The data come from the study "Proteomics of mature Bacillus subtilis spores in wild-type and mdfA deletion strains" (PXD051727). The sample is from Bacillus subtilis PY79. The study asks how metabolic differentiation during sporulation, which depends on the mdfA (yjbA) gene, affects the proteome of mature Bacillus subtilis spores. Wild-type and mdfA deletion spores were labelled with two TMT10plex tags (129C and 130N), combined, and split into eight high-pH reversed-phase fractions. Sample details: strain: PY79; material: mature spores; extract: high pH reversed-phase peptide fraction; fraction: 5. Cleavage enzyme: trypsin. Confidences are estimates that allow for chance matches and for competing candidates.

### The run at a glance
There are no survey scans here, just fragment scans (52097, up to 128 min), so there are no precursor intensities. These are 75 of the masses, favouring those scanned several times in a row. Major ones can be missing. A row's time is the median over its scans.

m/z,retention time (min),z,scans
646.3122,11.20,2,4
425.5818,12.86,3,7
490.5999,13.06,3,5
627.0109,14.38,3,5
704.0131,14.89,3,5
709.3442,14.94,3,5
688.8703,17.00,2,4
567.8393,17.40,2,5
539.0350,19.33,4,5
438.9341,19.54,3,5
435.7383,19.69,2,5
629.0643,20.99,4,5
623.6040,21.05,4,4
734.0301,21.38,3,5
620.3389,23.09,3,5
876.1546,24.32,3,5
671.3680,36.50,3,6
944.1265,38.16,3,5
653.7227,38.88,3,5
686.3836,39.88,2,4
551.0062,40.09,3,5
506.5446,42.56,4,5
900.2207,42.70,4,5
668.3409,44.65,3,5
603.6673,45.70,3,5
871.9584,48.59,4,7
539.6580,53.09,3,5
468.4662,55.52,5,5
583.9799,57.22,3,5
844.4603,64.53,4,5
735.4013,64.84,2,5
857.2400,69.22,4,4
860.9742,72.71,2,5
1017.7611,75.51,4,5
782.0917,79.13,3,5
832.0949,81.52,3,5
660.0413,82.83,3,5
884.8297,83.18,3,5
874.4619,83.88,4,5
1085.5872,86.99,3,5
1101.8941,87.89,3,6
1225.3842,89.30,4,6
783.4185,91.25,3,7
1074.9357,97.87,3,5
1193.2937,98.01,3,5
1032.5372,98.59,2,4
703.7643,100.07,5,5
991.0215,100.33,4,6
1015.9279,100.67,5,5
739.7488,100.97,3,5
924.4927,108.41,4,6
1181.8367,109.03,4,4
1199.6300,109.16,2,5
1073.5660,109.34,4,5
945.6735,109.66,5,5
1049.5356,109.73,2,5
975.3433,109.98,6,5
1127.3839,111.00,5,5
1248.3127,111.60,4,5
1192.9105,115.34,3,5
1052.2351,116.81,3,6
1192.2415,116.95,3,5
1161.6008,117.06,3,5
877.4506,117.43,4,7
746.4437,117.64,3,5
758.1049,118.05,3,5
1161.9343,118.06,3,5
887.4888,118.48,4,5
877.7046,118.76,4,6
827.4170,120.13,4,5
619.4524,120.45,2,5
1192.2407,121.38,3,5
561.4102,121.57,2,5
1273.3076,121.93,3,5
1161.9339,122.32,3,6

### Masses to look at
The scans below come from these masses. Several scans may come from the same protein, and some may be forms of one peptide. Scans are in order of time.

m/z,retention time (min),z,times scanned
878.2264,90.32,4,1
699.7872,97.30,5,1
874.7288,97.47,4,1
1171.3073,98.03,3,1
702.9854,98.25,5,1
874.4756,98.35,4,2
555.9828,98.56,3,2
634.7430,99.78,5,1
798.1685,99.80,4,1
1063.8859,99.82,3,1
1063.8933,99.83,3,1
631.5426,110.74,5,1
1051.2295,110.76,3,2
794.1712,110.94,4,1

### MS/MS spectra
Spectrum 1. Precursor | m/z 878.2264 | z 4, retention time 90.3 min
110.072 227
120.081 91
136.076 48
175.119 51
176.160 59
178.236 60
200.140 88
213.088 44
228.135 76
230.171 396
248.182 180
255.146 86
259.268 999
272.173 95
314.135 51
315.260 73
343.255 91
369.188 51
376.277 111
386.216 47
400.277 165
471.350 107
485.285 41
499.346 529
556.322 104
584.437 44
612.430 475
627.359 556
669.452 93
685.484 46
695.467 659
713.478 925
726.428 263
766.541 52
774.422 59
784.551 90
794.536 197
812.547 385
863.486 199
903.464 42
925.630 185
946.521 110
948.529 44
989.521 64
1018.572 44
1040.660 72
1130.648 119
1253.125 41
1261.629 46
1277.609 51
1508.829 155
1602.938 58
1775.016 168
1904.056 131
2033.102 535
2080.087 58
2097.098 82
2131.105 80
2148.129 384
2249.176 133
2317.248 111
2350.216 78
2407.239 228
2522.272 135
Interpreted peaks: imm. H = 110.072, y1 = 175.119, int. LN-28 = 200.140, int. LN = 228.135, whole tag = 230.171, y2-17 = 255.146, y2 = 272.173, a1 = 315.260, b1 = 343.255, y3-17 = 369.188, y3 = 386.216, b2 = 400.277, a3 = 471.350, y4 = 485.285, b3 = 499.346, y5 = 556.322, a4 = 584.437, b4 = 612.430, y6 = 627.359, a5 = 685.484, b5-18 = 695.467, b5 = 713.478, y7 = 726.428, a6 = 784.551, b6-18 = 794.536, b6 = 812.547, y8 = 863.486, b7 = 925.630, y9-64 = 946.521, y11-64 = 1130.648, y13-64 = 1602.938, y15-64 = 1775.016, y16-64 = 1904.056, y17-64 = 2033.102, y17-17 = 2080.087, y17 = 2097.098, y18-64 = 2148.129, y19-64 = 2249.176, y20-64 = 2350.216, y21-64 = 2407.239
Match: (+229.16)-IGVLTVLNGTTDEETAK(+229.16)DIAM(+15.99)HVAAVNPR (confidence 0.90)
Protein: Elongation factor Ts (tsf, P80700)

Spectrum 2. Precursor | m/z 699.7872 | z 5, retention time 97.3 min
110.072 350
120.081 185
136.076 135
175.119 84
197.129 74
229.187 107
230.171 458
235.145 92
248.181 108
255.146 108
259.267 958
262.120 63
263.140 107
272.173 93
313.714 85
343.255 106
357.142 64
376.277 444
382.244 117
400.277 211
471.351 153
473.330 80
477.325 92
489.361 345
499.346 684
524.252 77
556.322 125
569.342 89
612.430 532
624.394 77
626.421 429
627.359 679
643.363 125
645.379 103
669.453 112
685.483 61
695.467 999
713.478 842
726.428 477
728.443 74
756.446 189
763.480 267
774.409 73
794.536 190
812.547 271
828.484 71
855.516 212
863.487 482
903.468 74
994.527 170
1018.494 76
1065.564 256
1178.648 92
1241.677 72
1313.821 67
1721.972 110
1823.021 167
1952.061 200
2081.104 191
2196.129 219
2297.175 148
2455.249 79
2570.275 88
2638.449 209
Against scan 1, the neutral mass is about 14.98 Da lighter. The peaks in common include that scan's b5, b6, y1, y2, y5, y6, y7 and y8.
Interpreted peaks: imm. H = 110.072, y1 = 175.119, whole tag = 230.171, y2-17 = 255.146, y2 = 272.173, b1 = 343.255, b2 = 400.277, a3 = 471.351, b3 = 499.346, y5 = 556.322, b4 = 612.430, y6 = 627.359, int. TAK(+229.16)D = 645.379, a5 = 685.483, b5-18 = 695.467, b5 = 713.478, y7 = 726.428, b6-18 = 794.536, b6 = 812.547, y8 = 863.487, y9 = 994.527, y10 = 1065.564, y11 = 1178.648, y14 = 1721.972, y15 = 1823.021, y16 = 1952.061, y17 = 2081.104, y18 = 2196.129, y19 = 2297.175, y21 = 2455.249, y22 = 2570.275
Match: (+229.16)-IGVLTVLN(+0.98)GTTDEETAK(+229.16)DIAMHVAAVNPR (confidence 0.60) / (+229.16)-IGVLTVLNGTTDEETAK(+229.16)DIAMHVAAVNPR as its M+1 isotope (confidence 0.30)
Protein: Elongation factor Ts (tsf, P80700)

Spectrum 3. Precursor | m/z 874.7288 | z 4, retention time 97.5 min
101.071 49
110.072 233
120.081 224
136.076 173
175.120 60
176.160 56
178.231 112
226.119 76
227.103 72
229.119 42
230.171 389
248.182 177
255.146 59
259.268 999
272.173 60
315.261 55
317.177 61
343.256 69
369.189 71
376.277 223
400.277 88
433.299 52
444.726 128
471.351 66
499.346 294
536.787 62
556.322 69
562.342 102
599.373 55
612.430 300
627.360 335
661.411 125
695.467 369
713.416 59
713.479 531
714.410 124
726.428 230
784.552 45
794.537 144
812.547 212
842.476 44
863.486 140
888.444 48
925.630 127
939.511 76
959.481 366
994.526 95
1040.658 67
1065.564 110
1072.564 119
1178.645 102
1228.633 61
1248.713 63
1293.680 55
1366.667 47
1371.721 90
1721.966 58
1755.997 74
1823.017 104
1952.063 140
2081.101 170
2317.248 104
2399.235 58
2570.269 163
Interpreted peaks: imm. H = 110.072, y1 = 175.120, int. LN(+0.98) = 229.119, whole tag = 230.171, y2-17 = 255.146, y2 = 272.173, a1 = 315.261, b1 = 343.256, y3-17 = 369.189, b2 = 400.277, a3 = 471.351, b3 = 499.346, y5 = 556.322, b4 = 612.430, y6 = 627.360, b5-18 = 695.467, b5 = 713.479, y7 = 726.428, a6 = 784.552, b6-18 = 794.537, b6 = 812.547, y8 = 863.486, b7 = 925.630, y9 = 994.526, b8 = 1040.658, y10 = 1065.564, y11 = 1178.645, y12 = 1293.680, y14 = 1721.966, y15 = 1823.017, y16 = 1952.063, y17 = 2081.101, b18 = 2317.248, y22 = 2570.269
Match: (+229.16)-IGVLTVLN(+0.98)GTTDEETAK(+229.16)DIAMHVAAVNPR as its M+1 isotope (confidence 0.90)
Protein: Elongation factor Ts (tsf, P80700)

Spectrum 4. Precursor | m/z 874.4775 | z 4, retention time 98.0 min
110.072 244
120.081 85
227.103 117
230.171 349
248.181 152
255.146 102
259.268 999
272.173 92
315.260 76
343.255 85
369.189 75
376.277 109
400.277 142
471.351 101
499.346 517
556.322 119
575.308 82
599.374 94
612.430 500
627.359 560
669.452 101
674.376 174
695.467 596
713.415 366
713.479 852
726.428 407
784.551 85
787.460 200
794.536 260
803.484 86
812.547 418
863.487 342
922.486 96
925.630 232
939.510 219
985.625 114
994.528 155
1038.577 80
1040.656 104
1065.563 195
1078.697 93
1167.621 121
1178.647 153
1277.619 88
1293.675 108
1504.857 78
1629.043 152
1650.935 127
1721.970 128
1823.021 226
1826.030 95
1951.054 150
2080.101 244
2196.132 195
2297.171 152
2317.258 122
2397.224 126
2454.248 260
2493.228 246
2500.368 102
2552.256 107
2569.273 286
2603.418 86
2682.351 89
Compared with scan 1, the neutral mass is about 15.00 Da lighter. Recurring here: scan 1's b5, b6, b7, y2, y5, y6, y7 and y8.
Interpreted peaks: imm. H = 110.072, whole tag = 230.171, y2-17 = 255.146, y2 = 272.173, a1 = 315.260, b1 = 343.255, y3-17 = 369.189, b2 = 400.277, a3 = 471.351, b3 = 499.346, y5 = 556.322, b4 = 612.430, y6 = 627.359, b5-18 = 695.467, b5 = 713.479, y7 = 726.428, a6 = 784.551, b6-18 = 794.536, b6 = 812.547, y8 = 863.487, b7 = 925.630, y9 = 994.528, b8 = 1040.656, y10 = 1065.563, y11 = 1178.647, y12 = 1293.675, y13 = 1650.935, y14 = 1721.970, y15 = 1823.021, y18 = 2196.132, y19 = 2297.171, b18 = 2317.258, y22-18 = 2552.256
Match: (+229.16)-IGVLTVLN(+0.98)GTTDEETAK(+229.16)DIAMHVAAVNPR (confidence 0.90)
Protein: Elongation factor Ts (tsf, P80700)

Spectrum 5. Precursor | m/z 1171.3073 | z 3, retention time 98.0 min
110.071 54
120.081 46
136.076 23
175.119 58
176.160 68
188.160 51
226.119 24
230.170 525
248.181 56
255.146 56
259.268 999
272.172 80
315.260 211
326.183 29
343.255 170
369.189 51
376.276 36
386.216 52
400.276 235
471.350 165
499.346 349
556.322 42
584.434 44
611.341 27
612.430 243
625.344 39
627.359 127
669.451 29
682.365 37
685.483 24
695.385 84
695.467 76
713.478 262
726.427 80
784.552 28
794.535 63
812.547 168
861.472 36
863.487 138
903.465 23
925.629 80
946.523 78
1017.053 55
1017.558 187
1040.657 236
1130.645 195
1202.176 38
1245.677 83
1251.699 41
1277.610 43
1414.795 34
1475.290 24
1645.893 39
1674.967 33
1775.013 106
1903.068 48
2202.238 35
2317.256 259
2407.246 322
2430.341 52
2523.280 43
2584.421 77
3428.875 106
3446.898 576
Interpreted peaks: imm. H = 110.071, y1 = 175.119, whole tag = 230.170, y2-17 = 255.146, y2 = 272.172, a1 = 315.260, b1 = 343.255, y3-17 = 369.189, y3 = 386.216, b2 = 400.276, a3 = 471.350, b3 = 499.346, y5 = 556.322, a4 = 584.434, b4 = 612.430, y6 = 627.359, a5 = 685.483, b5-18 = 695.467, b5 = 713.478, y7 = 726.427, a6 = 784.552, b6-18 = 794.535, b6 = 812.547, y8 = 863.487, b7 = 925.629, y9-64 = 946.523, y10-64 = 1017.558, b8 = 1040.657, y11-64 = 1130.645, y12-64 = 1245.677, b12 = 1414.795, y15-64 = 1775.013, b17 = 2202.238, b18 = 2317.256, y21-64 = 2407.246, b19 = 2430.341, b21-64 = 2584.421
Match: (+229.16)-IGVLTVLN(+0.98)GTTDEETAK(+229.16)DIAM(+15.99)HVAAVNPR as its M+1 isotope (confidence 0.90)
Protein: Elongation factor Ts (tsf, P80700)

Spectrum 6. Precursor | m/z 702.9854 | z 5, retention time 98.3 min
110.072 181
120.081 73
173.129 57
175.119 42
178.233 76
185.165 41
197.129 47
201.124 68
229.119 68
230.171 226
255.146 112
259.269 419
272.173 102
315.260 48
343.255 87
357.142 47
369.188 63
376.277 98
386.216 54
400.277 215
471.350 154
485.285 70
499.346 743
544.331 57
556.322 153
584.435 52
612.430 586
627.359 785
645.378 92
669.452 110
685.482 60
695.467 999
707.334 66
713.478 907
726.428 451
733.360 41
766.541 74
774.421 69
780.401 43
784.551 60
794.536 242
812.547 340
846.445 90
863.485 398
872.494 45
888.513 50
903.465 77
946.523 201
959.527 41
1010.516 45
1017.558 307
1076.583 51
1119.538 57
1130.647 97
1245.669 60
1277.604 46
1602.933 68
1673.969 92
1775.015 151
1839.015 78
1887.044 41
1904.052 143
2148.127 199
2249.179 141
Relative to scan 1, the neutral mass is about 1.01 Da heavier. Recurring here: scan 1's y1, y2, y3, y4, y5, y6, y7 and y8.
Interpreted peaks: imm. H = 110.072, int. TV-28 = 173.129, y1 = 175.119, int. TV = 201.124, int. LN(+0.98) = 229.119, whole tag = 230.171, y2-17 = 255.146, y2 = 272.173, a1 = 315.260, b1 = 343.255, y3-17 = 369.188, y3 = 386.216, b2 = 400.277, a3 = 471.350, y4 = 485.285, b3 = 499.346, int. AK(+229.16)D = 544.331, y5 = 556.322, a4 = 584.435, b4 = 612.430, y6 = 627.359, int. TAK(+229.16)D = 645.378, a5 = 685.482, b5-18 = 695.467, b5 = 713.478, y7 = 726.428, a6 = 784.551, b6-18 = 794.536, b6 = 812.547, y8 = 863.485, y9-64 = 946.523, y9 = 1010.516, y10-64 = 1017.558, y11-64 = 1130.647, y12-64 = 1245.669, y13-64 = 1602.933, y14-64 = 1673.969, y15-64 = 1775.015, y15 = 1839.015, y16-64 = 1904.052, y18-64 = 2148.127, y19-64 = 2249.179
Match: (+229.16)-IGVLTVLN(+0.98)GTTDEETAK(+229.16)DIAM(+15.99)HVAAVNPR (confidence 0.65) / (+229.16)-IGVLTVLNGTTDEETAK(+229.16)DIAM(+15.99)HVAAVNPR as its M+1 isotope (confidence 0.25)
Protein: Elongation factor Ts (tsf, P80700)

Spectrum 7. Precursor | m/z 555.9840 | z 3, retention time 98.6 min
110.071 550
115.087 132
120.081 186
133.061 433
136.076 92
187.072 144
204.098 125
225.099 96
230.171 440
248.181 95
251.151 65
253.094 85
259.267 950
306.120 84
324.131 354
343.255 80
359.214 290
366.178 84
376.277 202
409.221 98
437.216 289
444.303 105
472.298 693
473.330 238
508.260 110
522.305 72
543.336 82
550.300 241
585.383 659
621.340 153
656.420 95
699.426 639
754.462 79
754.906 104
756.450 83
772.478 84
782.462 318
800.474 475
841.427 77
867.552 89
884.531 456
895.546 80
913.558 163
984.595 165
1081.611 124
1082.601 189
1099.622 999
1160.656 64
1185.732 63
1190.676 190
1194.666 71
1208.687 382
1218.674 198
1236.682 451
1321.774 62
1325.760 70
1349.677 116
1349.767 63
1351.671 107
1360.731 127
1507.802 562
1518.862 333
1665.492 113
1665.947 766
Interpreted peaks: imm. H = 110.071, y1 = 133.061, y2-17 = 187.072, y2 = 204.098, int. DH-28 = 225.099, whole tag = 230.171, int. HL = 251.151, int. DH = 253.094, int. ADH = 324.131, b1 = 359.214, int. DHL = 366.178, int. LADH = 437.216, a2 = 444.303, b2 = 472.298, b3 = 585.383, b4 = 699.426, a5 = 772.478, b5-18 = 782.462, b5 = 800.474, b6-18 = 895.546, b6 = 913.558, b7 = 984.595, b8-18 = 1081.611, b8-17 = 1082.601, b8 = 1099.622, a9 = 1208.687, b9-18 = 1218.674, b9 = 1236.682, a10 = 1321.774, b10 = 1349.767, precursor = 1665.947
Match: (+229.16)-ELLNTLADHLLAN (confidence 0.99)
Protein: Elongation factor Ts (tsf, P80700)

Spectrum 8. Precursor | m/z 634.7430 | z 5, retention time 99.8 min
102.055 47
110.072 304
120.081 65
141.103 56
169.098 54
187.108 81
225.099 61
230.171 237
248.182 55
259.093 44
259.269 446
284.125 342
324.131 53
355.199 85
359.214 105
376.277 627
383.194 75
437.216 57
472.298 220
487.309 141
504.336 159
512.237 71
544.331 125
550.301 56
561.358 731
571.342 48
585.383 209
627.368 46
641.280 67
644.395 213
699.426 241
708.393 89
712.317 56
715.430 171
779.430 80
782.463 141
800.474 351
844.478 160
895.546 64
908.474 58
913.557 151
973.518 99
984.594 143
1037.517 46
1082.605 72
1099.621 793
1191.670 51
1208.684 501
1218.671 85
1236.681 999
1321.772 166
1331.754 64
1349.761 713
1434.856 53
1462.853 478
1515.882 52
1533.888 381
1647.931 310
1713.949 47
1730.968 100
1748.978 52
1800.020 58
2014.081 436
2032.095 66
Interpreted peaks: imm. E = 102.055, imm. H = 110.072, int. PA-28 = 141.103, int. PA = 169.098, whole tag = 230.171, int. EE = 259.093, int. PAD = 284.125, int. ADH = 324.131, b1 = 359.214, y1 = 376.277, int. PADV = 383.194, int. LADH = 437.216, b2 = 472.298, y2-17 = 487.309, y2 = 504.336, int. PADVE = 512.237, y3-17 = 544.331, y3 = 561.358, b3 = 585.383, int. PADVEE = 641.280, y4-64 = 644.395, b4 = 699.426, y4 = 708.393, y5-64 = 715.430, y5 = 779.430, b5-18 = 782.463, b5 = 800.474, y6-64 = 844.478, b6-18 = 895.546, y6 = 908.474, b6 = 913.557, y7-64 = 973.518, b7 = 984.594, y7 = 1037.517, b8-17 = 1082.605, b8 = 1099.621, a9 = 1208.684, b9-18 = 1218.671, b9 = 1236.681, a10 = 1321.772, b10-18 = 1331.754, b10 = 1349.761, a11 = 1434.856, b11 = 1462.853, b12-18 = 1515.882, b12 = 1533.888, b13 = 1647.931, b14-18 = 1730.968, b14 = 1748.978, b17-18 = 2014.081, b17 = 2032.095
Match: (+229.16)-ELLNTLADHLLANTPADVEEAM(+15.99)GQK(+229.16) as its M+2 isotope (confidence 0.99)
Protein: Elongation factor Ts (tsf, P80700)

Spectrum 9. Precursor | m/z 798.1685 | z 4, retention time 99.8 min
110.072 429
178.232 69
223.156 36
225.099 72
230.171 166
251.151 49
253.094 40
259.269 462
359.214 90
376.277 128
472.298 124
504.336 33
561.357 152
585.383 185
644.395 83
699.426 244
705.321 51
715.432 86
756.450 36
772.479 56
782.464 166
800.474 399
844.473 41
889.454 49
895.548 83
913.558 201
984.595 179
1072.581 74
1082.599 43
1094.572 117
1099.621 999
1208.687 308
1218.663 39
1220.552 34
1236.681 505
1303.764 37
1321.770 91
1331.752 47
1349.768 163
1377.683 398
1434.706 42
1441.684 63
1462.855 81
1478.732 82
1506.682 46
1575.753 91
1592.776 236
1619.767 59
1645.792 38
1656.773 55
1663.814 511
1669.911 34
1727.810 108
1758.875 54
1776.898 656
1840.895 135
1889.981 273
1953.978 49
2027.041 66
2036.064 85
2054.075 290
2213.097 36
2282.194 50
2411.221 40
Compared with scan 7, the neutral mass is about 1523.71 Da heavier. Recurring here: that scan's b3, b4, b5, b6, b7, b8, b9 and b10. Moved by the same mass: that scan's y1 to 1656.773 (y13 here), y2 to 1727.810 (y14 here).
Interpreted peaks: imm. H = 110.072, int. HL-28 = 223.156, int. DH-28 = 225.099, whole tag = 230.171, int. HL = 251.151, int. DH = 253.094, b1 = 359.214, y1 = 376.277, b2 = 472.298, y2 = 504.336, y3 = 561.357, b3 = 585.383, y4-64 = 644.395, b4 = 699.426, y5-64 = 715.432, a5 = 772.479, b5-18 = 782.464, b5 = 800.474, y6-64 = 844.473, b6-18 = 895.548, b6 = 913.558, b7 = 984.595, y8-64 = 1072.581, b8-17 = 1082.599, b8 = 1099.621, a9 = 1208.687, b9-18 = 1218.663, b9 = 1236.681, a10 = 1321.770, b10-18 = 1331.752, b10 = 1349.768, y11-64 = 1377.683, y11 = 1441.684, b11 = 1462.855, y12-64 = 1478.732, y13-64 = 1592.776, y13 = 1656.773, y14-64 = 1663.814, y14 = 1727.810, y15-64 = 1776.898, y15 = 1840.895, y16-64 = 1889.981, y16 = 1953.978, y17-64 = 2027.041, b17-18 = 2036.064, b17 = 2054.075, y19-64 = 2213.097, b19 = 2282.194, b20 = 2411.221
Match: (+229.16)-ELLNTLADHLLANTPADVEEAM(+15.99)GQK(+229.16) with a sodium ion in place of a proton (+21.982 Da) (unlocalised) (confidence 0.90)
Protein: Elongation factor Ts (tsf, P80700)

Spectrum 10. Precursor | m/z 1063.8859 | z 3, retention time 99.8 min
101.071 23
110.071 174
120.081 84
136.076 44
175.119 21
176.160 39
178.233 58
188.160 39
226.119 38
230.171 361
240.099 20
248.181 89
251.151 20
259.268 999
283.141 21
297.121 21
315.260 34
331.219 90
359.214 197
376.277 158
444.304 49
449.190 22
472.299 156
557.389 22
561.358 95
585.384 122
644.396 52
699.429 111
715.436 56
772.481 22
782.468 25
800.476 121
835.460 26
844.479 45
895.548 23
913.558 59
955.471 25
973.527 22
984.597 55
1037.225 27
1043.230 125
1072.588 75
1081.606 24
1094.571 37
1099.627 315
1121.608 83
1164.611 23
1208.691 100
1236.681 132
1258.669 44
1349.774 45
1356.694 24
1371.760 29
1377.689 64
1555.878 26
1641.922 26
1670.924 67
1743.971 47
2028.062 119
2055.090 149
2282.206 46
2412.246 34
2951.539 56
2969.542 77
The same neutral mass as scan 9, at another charge and at about the same time. A modification may sit on another residue here, which would move the fragments between the two sites. The peaks in common include that scan's b3, b4, b5, b6, b7, b19, y1 and y3.
Interpreted peaks: imm. Q = 101.071, imm. H = 110.071, whole tag = 230.171, a1 = 331.219, b1 = 359.214, y1 = 376.277, a2 = 444.304, b2 = 472.299, a3 = 557.389, y3 = 561.358, b3 = 585.384, y4-64 = 644.396, b4 = 699.429, y5-64 = 715.436, a5 = 772.481, b5-18 = 782.468, b5 = 800.476, b13^2+ = 835.460, y6-64 = 844.479, b6-18 = 895.548, b6 = 913.558, y7-64 = 973.527, b7 = 984.597, y8-64 = 1072.588, b8 = 1121.608, b9 = 1258.669, b10 = 1371.760, b12 = 1555.878, b19 = 2282.206
Match: (+229.16)-ELLNTLADHLLANTPADVEEAM(+15.99)GQK(+229.16) with a sodium ion in place of a proton (+21.982 Da); the site is not settled (confidence 0.90)
Protein: Elongation factor Ts (tsf, P80700)

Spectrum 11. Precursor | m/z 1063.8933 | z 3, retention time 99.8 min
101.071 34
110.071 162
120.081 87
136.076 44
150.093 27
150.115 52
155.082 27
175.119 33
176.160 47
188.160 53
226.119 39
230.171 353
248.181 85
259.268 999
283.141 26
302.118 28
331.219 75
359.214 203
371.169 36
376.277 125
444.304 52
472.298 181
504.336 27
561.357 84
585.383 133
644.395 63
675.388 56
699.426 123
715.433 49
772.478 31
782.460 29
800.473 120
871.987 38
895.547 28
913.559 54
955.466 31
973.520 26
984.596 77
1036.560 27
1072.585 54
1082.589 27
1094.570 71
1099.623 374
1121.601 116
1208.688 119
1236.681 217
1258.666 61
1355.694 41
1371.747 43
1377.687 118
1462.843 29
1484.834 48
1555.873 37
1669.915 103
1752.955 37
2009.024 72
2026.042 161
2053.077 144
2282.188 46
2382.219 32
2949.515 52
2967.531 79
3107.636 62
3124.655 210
The same neutral mass as scan 9, in a different charge state and at about the same time. A modification may sit on another residue here, which would move the fragments between the two sites. Recurring here: scan 9's b4, b5, b6, b7, b19, y1, y2 and y3.
Interpreted peaks: imm. Q = 101.071, imm. H = 110.071, whole tag = 230.171, a1 = 331.219, b1 = 359.214, y1 = 376.277, a2 = 444.304, b2 = 472.298, y2 = 504.336, y3 = 561.357, b3 = 585.383, y4-64 = 644.395, b4 = 699.426, y5-64 = 715.433, a5 = 772.478, b5-18 = 782.460, b5 = 800.473, b6-18 = 895.547, b6 = 913.559, y7-64 = 973.520, b7 = 984.596, y8-64 = 1072.585, b8 = 1121.601, b9 = 1258.666, b10 = 1371.747, b11 = 1484.834, b12 = 1555.873, b13 = 1669.915, b14-18 = 1752.955, b19 = 2282.188
Match: (+229.16)-ELLNTLADHLLANTPADVEEAM(+15.99)GQK(+229.16) with a sodium ion in place of a proton (+21.982 Da); the site is not settled (confidence 0.90)
Protein: Elongation factor Ts (tsf, P80700)

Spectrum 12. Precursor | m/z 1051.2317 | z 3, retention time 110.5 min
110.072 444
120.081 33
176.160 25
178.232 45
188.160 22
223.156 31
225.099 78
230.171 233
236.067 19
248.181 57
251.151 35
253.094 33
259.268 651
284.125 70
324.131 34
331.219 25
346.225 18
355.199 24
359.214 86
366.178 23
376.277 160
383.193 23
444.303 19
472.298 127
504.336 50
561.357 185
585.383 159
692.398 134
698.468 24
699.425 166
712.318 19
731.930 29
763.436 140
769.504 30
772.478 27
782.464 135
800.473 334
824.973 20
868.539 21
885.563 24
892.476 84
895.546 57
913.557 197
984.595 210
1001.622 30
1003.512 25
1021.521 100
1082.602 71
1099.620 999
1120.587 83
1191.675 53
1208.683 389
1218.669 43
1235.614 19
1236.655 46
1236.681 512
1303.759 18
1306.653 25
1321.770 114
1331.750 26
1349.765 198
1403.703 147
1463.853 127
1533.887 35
Compared with scan 7, the neutral mass is about 1485.74 Da heavier. Shared peaks include that scan's b3, b4, b5, b6, b7, b8, b9 and b10.
Interpreted peaks: imm. H = 110.072, int. HL-28 = 223.156, int. DH-28 = 225.099, whole tag = 230.171, int. HL = 251.151, int. DH = 253.094, int. PAD = 284.125, int. ADH = 324.131, a1 = 331.219, b1 = 359.214, int. DHL = 366.178, y1 = 376.277, int. PADV = 383.193, a2 = 444.303, b2 = 472.298, y2 = 504.336, y3 = 561.357, b3 = 585.383, y4 = 692.398, b4 = 699.425, b11^2+ = 731.930, y5 = 763.436, a5 = 772.478, b5-18 = 782.464, b5 = 800.473, a6 = 885.563, y6 = 892.476, b6-18 = 895.546, b6 = 913.557, b7 = 984.595, y7-18 = 1003.512, y7 = 1021.521, b8-17 = 1082.602, b8 = 1099.620, y8 = 1120.587, a9 = 1208.683, b9-18 = 1218.669, y9 = 1235.614, b9 = 1236.681, y10 = 1306.653, a10 = 1321.770, b10-18 = 1331.750, b10 = 1349.765, y11 = 1403.703, b12 = 1533.887
Match: (+229.16)-ELLNTLADHLLANTPADVEEAMGQK(+229.16) (confidence 0.99)
Protein: Elongation factor Ts (tsf, P80700)

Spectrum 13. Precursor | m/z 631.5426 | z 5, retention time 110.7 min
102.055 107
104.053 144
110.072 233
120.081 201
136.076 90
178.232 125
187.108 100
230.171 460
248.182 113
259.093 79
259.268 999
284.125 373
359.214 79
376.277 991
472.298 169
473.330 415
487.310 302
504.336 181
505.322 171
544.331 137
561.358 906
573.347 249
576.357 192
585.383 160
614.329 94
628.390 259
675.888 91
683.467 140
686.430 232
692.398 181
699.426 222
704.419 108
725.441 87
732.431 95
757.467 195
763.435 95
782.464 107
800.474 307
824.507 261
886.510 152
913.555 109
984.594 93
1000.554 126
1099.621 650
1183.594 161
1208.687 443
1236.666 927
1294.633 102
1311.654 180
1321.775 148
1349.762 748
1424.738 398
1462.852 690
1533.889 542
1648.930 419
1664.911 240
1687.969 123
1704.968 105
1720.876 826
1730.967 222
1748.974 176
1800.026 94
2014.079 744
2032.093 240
Interpreted peaks: imm. E = 102.055, imm. M = 104.053, imm. H = 110.072, whole tag = 230.171, int. EE = 259.093, int. PAD = 284.125, b1 = 359.214, y1 = 376.277, b2 = 472.298, y2-17 = 487.310, y2 = 504.336, y3-17 = 544.331, y3 = 561.358, b3 = 585.383, y4 = 692.398, b4 = 699.426, y5 = 763.435, b5-18 = 782.464, b5 = 800.474, b6 = 913.555, b7 = 984.594, b8 = 1099.621, a10 = 1321.775, b10 = 1349.762, b11 = 1462.852, b12 = 1533.889, b14-18 = 1730.967, b14 = 1748.974, b17-18 = 2014.079, b17 = 2032.093
Match: (+229.16)-ELLNTLADHLLANTPADVEEAMGQK(+229.16) as its M+2 isotope (confidence 0.99)
Protein: Elongation factor Ts (tsf, P80700)

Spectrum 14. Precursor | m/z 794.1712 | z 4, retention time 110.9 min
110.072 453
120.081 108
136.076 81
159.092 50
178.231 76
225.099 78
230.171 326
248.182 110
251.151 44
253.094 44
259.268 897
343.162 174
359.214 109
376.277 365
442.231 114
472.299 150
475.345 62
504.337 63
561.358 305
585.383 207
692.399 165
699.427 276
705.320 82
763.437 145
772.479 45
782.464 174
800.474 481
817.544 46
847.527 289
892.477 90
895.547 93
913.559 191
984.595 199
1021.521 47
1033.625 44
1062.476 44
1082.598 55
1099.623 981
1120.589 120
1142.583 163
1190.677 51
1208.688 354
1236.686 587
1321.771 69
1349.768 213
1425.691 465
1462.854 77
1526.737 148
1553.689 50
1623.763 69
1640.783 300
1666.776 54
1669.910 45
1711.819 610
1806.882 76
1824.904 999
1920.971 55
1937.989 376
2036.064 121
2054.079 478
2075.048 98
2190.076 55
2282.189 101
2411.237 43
Compared with scan 10, the neutral mass is about 15.98 Da lighter. Recurring here: that scan's b3, b4, b5, b6, b7, b19, y1 and y3.
Interpreted peaks: imm. H = 110.072, int. DH-28 = 225.099, whole tag = 230.171, int. HL = 251.151, int. DH = 253.094, b1 = 359.214, y1 = 376.277, b2 = 472.299, y2 = 504.337, y3 = 561.358, b3 = 585.383, y4 = 692.399, b4 = 699.427, y5 = 763.437, a5 = 772.479, b5-18 = 782.464, b5 = 800.474, y6 = 892.477, b6-18 = 895.547, b6 = 913.559, b7 = 984.595, y7 = 1021.521, b8-17 = 1082.598, b8 = 1099.623, y8 = 1120.589, a9 = 1208.688, b9 = 1236.686, a10 = 1321.771, b10 = 1349.768, y11 = 1425.691, b11 = 1462.854, y12 = 1526.737, y13-17 = 1623.763, y13 = 1640.783, y14 = 1711.819, y15-18 = 1806.882, y15 = 1824.904, y16-17 = 1920.971, y16 = 1937.989, b17-18 = 2036.064, b17 = 2054.079, y17 = 2075.048, y18 = 2190.076, b19 = 2282.189, b20 = 2411.237
Match: (+229.16)-ELLNTLADHLLANTPADVEEAMGQK(+229.16) plus a sodium ion in place of a proton (+21.982 Da), site not determined (confidence 0.90)
Protein: Elongation factor Ts (tsf, P80700)

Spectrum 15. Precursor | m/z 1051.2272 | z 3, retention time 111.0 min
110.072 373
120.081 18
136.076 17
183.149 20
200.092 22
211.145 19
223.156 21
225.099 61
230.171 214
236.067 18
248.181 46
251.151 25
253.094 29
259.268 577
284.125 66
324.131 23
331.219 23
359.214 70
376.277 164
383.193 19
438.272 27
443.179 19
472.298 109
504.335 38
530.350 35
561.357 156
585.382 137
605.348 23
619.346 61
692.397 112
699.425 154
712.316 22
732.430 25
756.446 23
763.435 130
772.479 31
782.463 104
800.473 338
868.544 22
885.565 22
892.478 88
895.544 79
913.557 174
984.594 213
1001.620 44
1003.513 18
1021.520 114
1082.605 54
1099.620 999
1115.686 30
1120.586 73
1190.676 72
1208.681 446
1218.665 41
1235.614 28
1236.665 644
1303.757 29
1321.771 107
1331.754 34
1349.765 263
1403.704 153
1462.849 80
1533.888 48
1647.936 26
The same precursor as scan 12. Recurring here: that scan's y3, y4, y5, y6, y7, y8, y9 and y11.
Interpreted peaks: imm. H = 110.072, int. HL-28 = 223.156, int. DH-28 = 225.099, whole tag = 230.171, int. HL = 251.151, int. DH = 253.094, int. PAD = 284.125, int. ADH = 324.131, a1 = 331.219, b1 = 359.214, y1 = 376.277, int. PADV = 383.193, b2 = 472.298, y2 = 504.335, y3 = 561.357, b3 = 585.382, y4 = 692.397, b4 = 699.425, y5 = 763.435, a5 = 772.479, b5-18 = 782.463, b5 = 800.473, a6 = 885.565, y6 = 892.478, b6-18 = 895.544, b6 = 913.557, b7 = 984.594, y7-18 = 1003.513, y7 = 1021.520, b8 = 1099.620, y8 = 1120.586, b9-18 = 1218.665, y9 = 1235.614, a10 = 1321.771, b10-18 = 1331.754, b10 = 1349.765, y11 = 1403.704, b11 = 1462.849, b12 = 1533.888, b13 = 1647.936
Match: (+229.16)-ELLNTLADHLLANTPADVEEAMGQK(+229.16) (confidence 0.99)
Protein: Elongation factor Ts (tsf, P80700)

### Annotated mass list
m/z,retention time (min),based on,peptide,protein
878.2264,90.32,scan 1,(+229.16)-IGVLTVLNGTTDEETAK(+229.16)DIAM(+15.99)HVAAVNPR,tsf
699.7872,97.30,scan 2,(+229.16)-IGVLTVLN(+0.98)GTTDEETAK(+229.16)DIAMHVAAVNPR (uncertain),tsf
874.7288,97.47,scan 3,(+229.16)-IGVLTVLN(+0.98)GTTDEETAK(+229.16)DIAMHVAAVNPR as its M+1 isotope,tsf
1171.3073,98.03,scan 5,(+229.16)-IGVLTVLN(+0.98)GTTDEETAK(+229.16)DIAM(+15.99)HVAAVNPR as its M+1 isotope,tsf
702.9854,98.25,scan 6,(+229.16)-IGVLTVLN(+0.98)GTTDEETAK(+229.16)DIAM(+15.99)HVAAVNPR (uncertain),tsf
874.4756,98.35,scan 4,(+229.16)-IGVLTVLN(+0.98)GTTDEETAK(+229.16)DIAMHVAAVNPR,tsf
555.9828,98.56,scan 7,(+229.16)-ELLNTLADHLLAN,tsf
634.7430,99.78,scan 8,(+229.16)-ELLNTLADHLLANTPADVEEAM(+15.99)GQK(+229.16) as its M+2 isotope,tsf
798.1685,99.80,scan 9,"(+229.16)-ELLNTLADHLLANTPADVEEAM(+15.99)GQK(+229.16) plus a sodium ion in place of a proton (+21.982 Da), site not determined",tsf
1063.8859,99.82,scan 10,(+229.16)-ELLNTLADHLLANTPADVEEAM(+15.99)GQK(+229.16) with a sodium ion in place of a proton (+21.982 Da); the site is not settled,tsf
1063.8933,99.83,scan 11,(+229.16)-ELLNTLADHLLANTPADVEEAM(+15.99)GQK(+229.16) with a sodium ion in place of a proton (+21.982 Da) (unlocalised),tsf
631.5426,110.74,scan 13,(+229.16)-ELLNTLADHLLANTPADVEEAMGQK(+229.16) as its M+2 isotope,tsf
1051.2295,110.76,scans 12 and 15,(+229.16)-ELLNTLADHLLANTPADVEEAMGQK(+229.16),tsf
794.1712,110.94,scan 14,"(+229.16)-ELLNTLADHLLANTPADVEEAMGQK(+229.16) plus a sodium ion in place of a proton (+21.982 Da), site not determined",tsf

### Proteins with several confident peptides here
- Scans 1, 2, 3, 4, 5, 6, 7, 8, 9, 10, 11, 12, 13, 14 and 15: 3 peptides of Elongation factor Ts (tsf, P80700). These scans cover residues 90-114 and 162-190 of its 293 residues.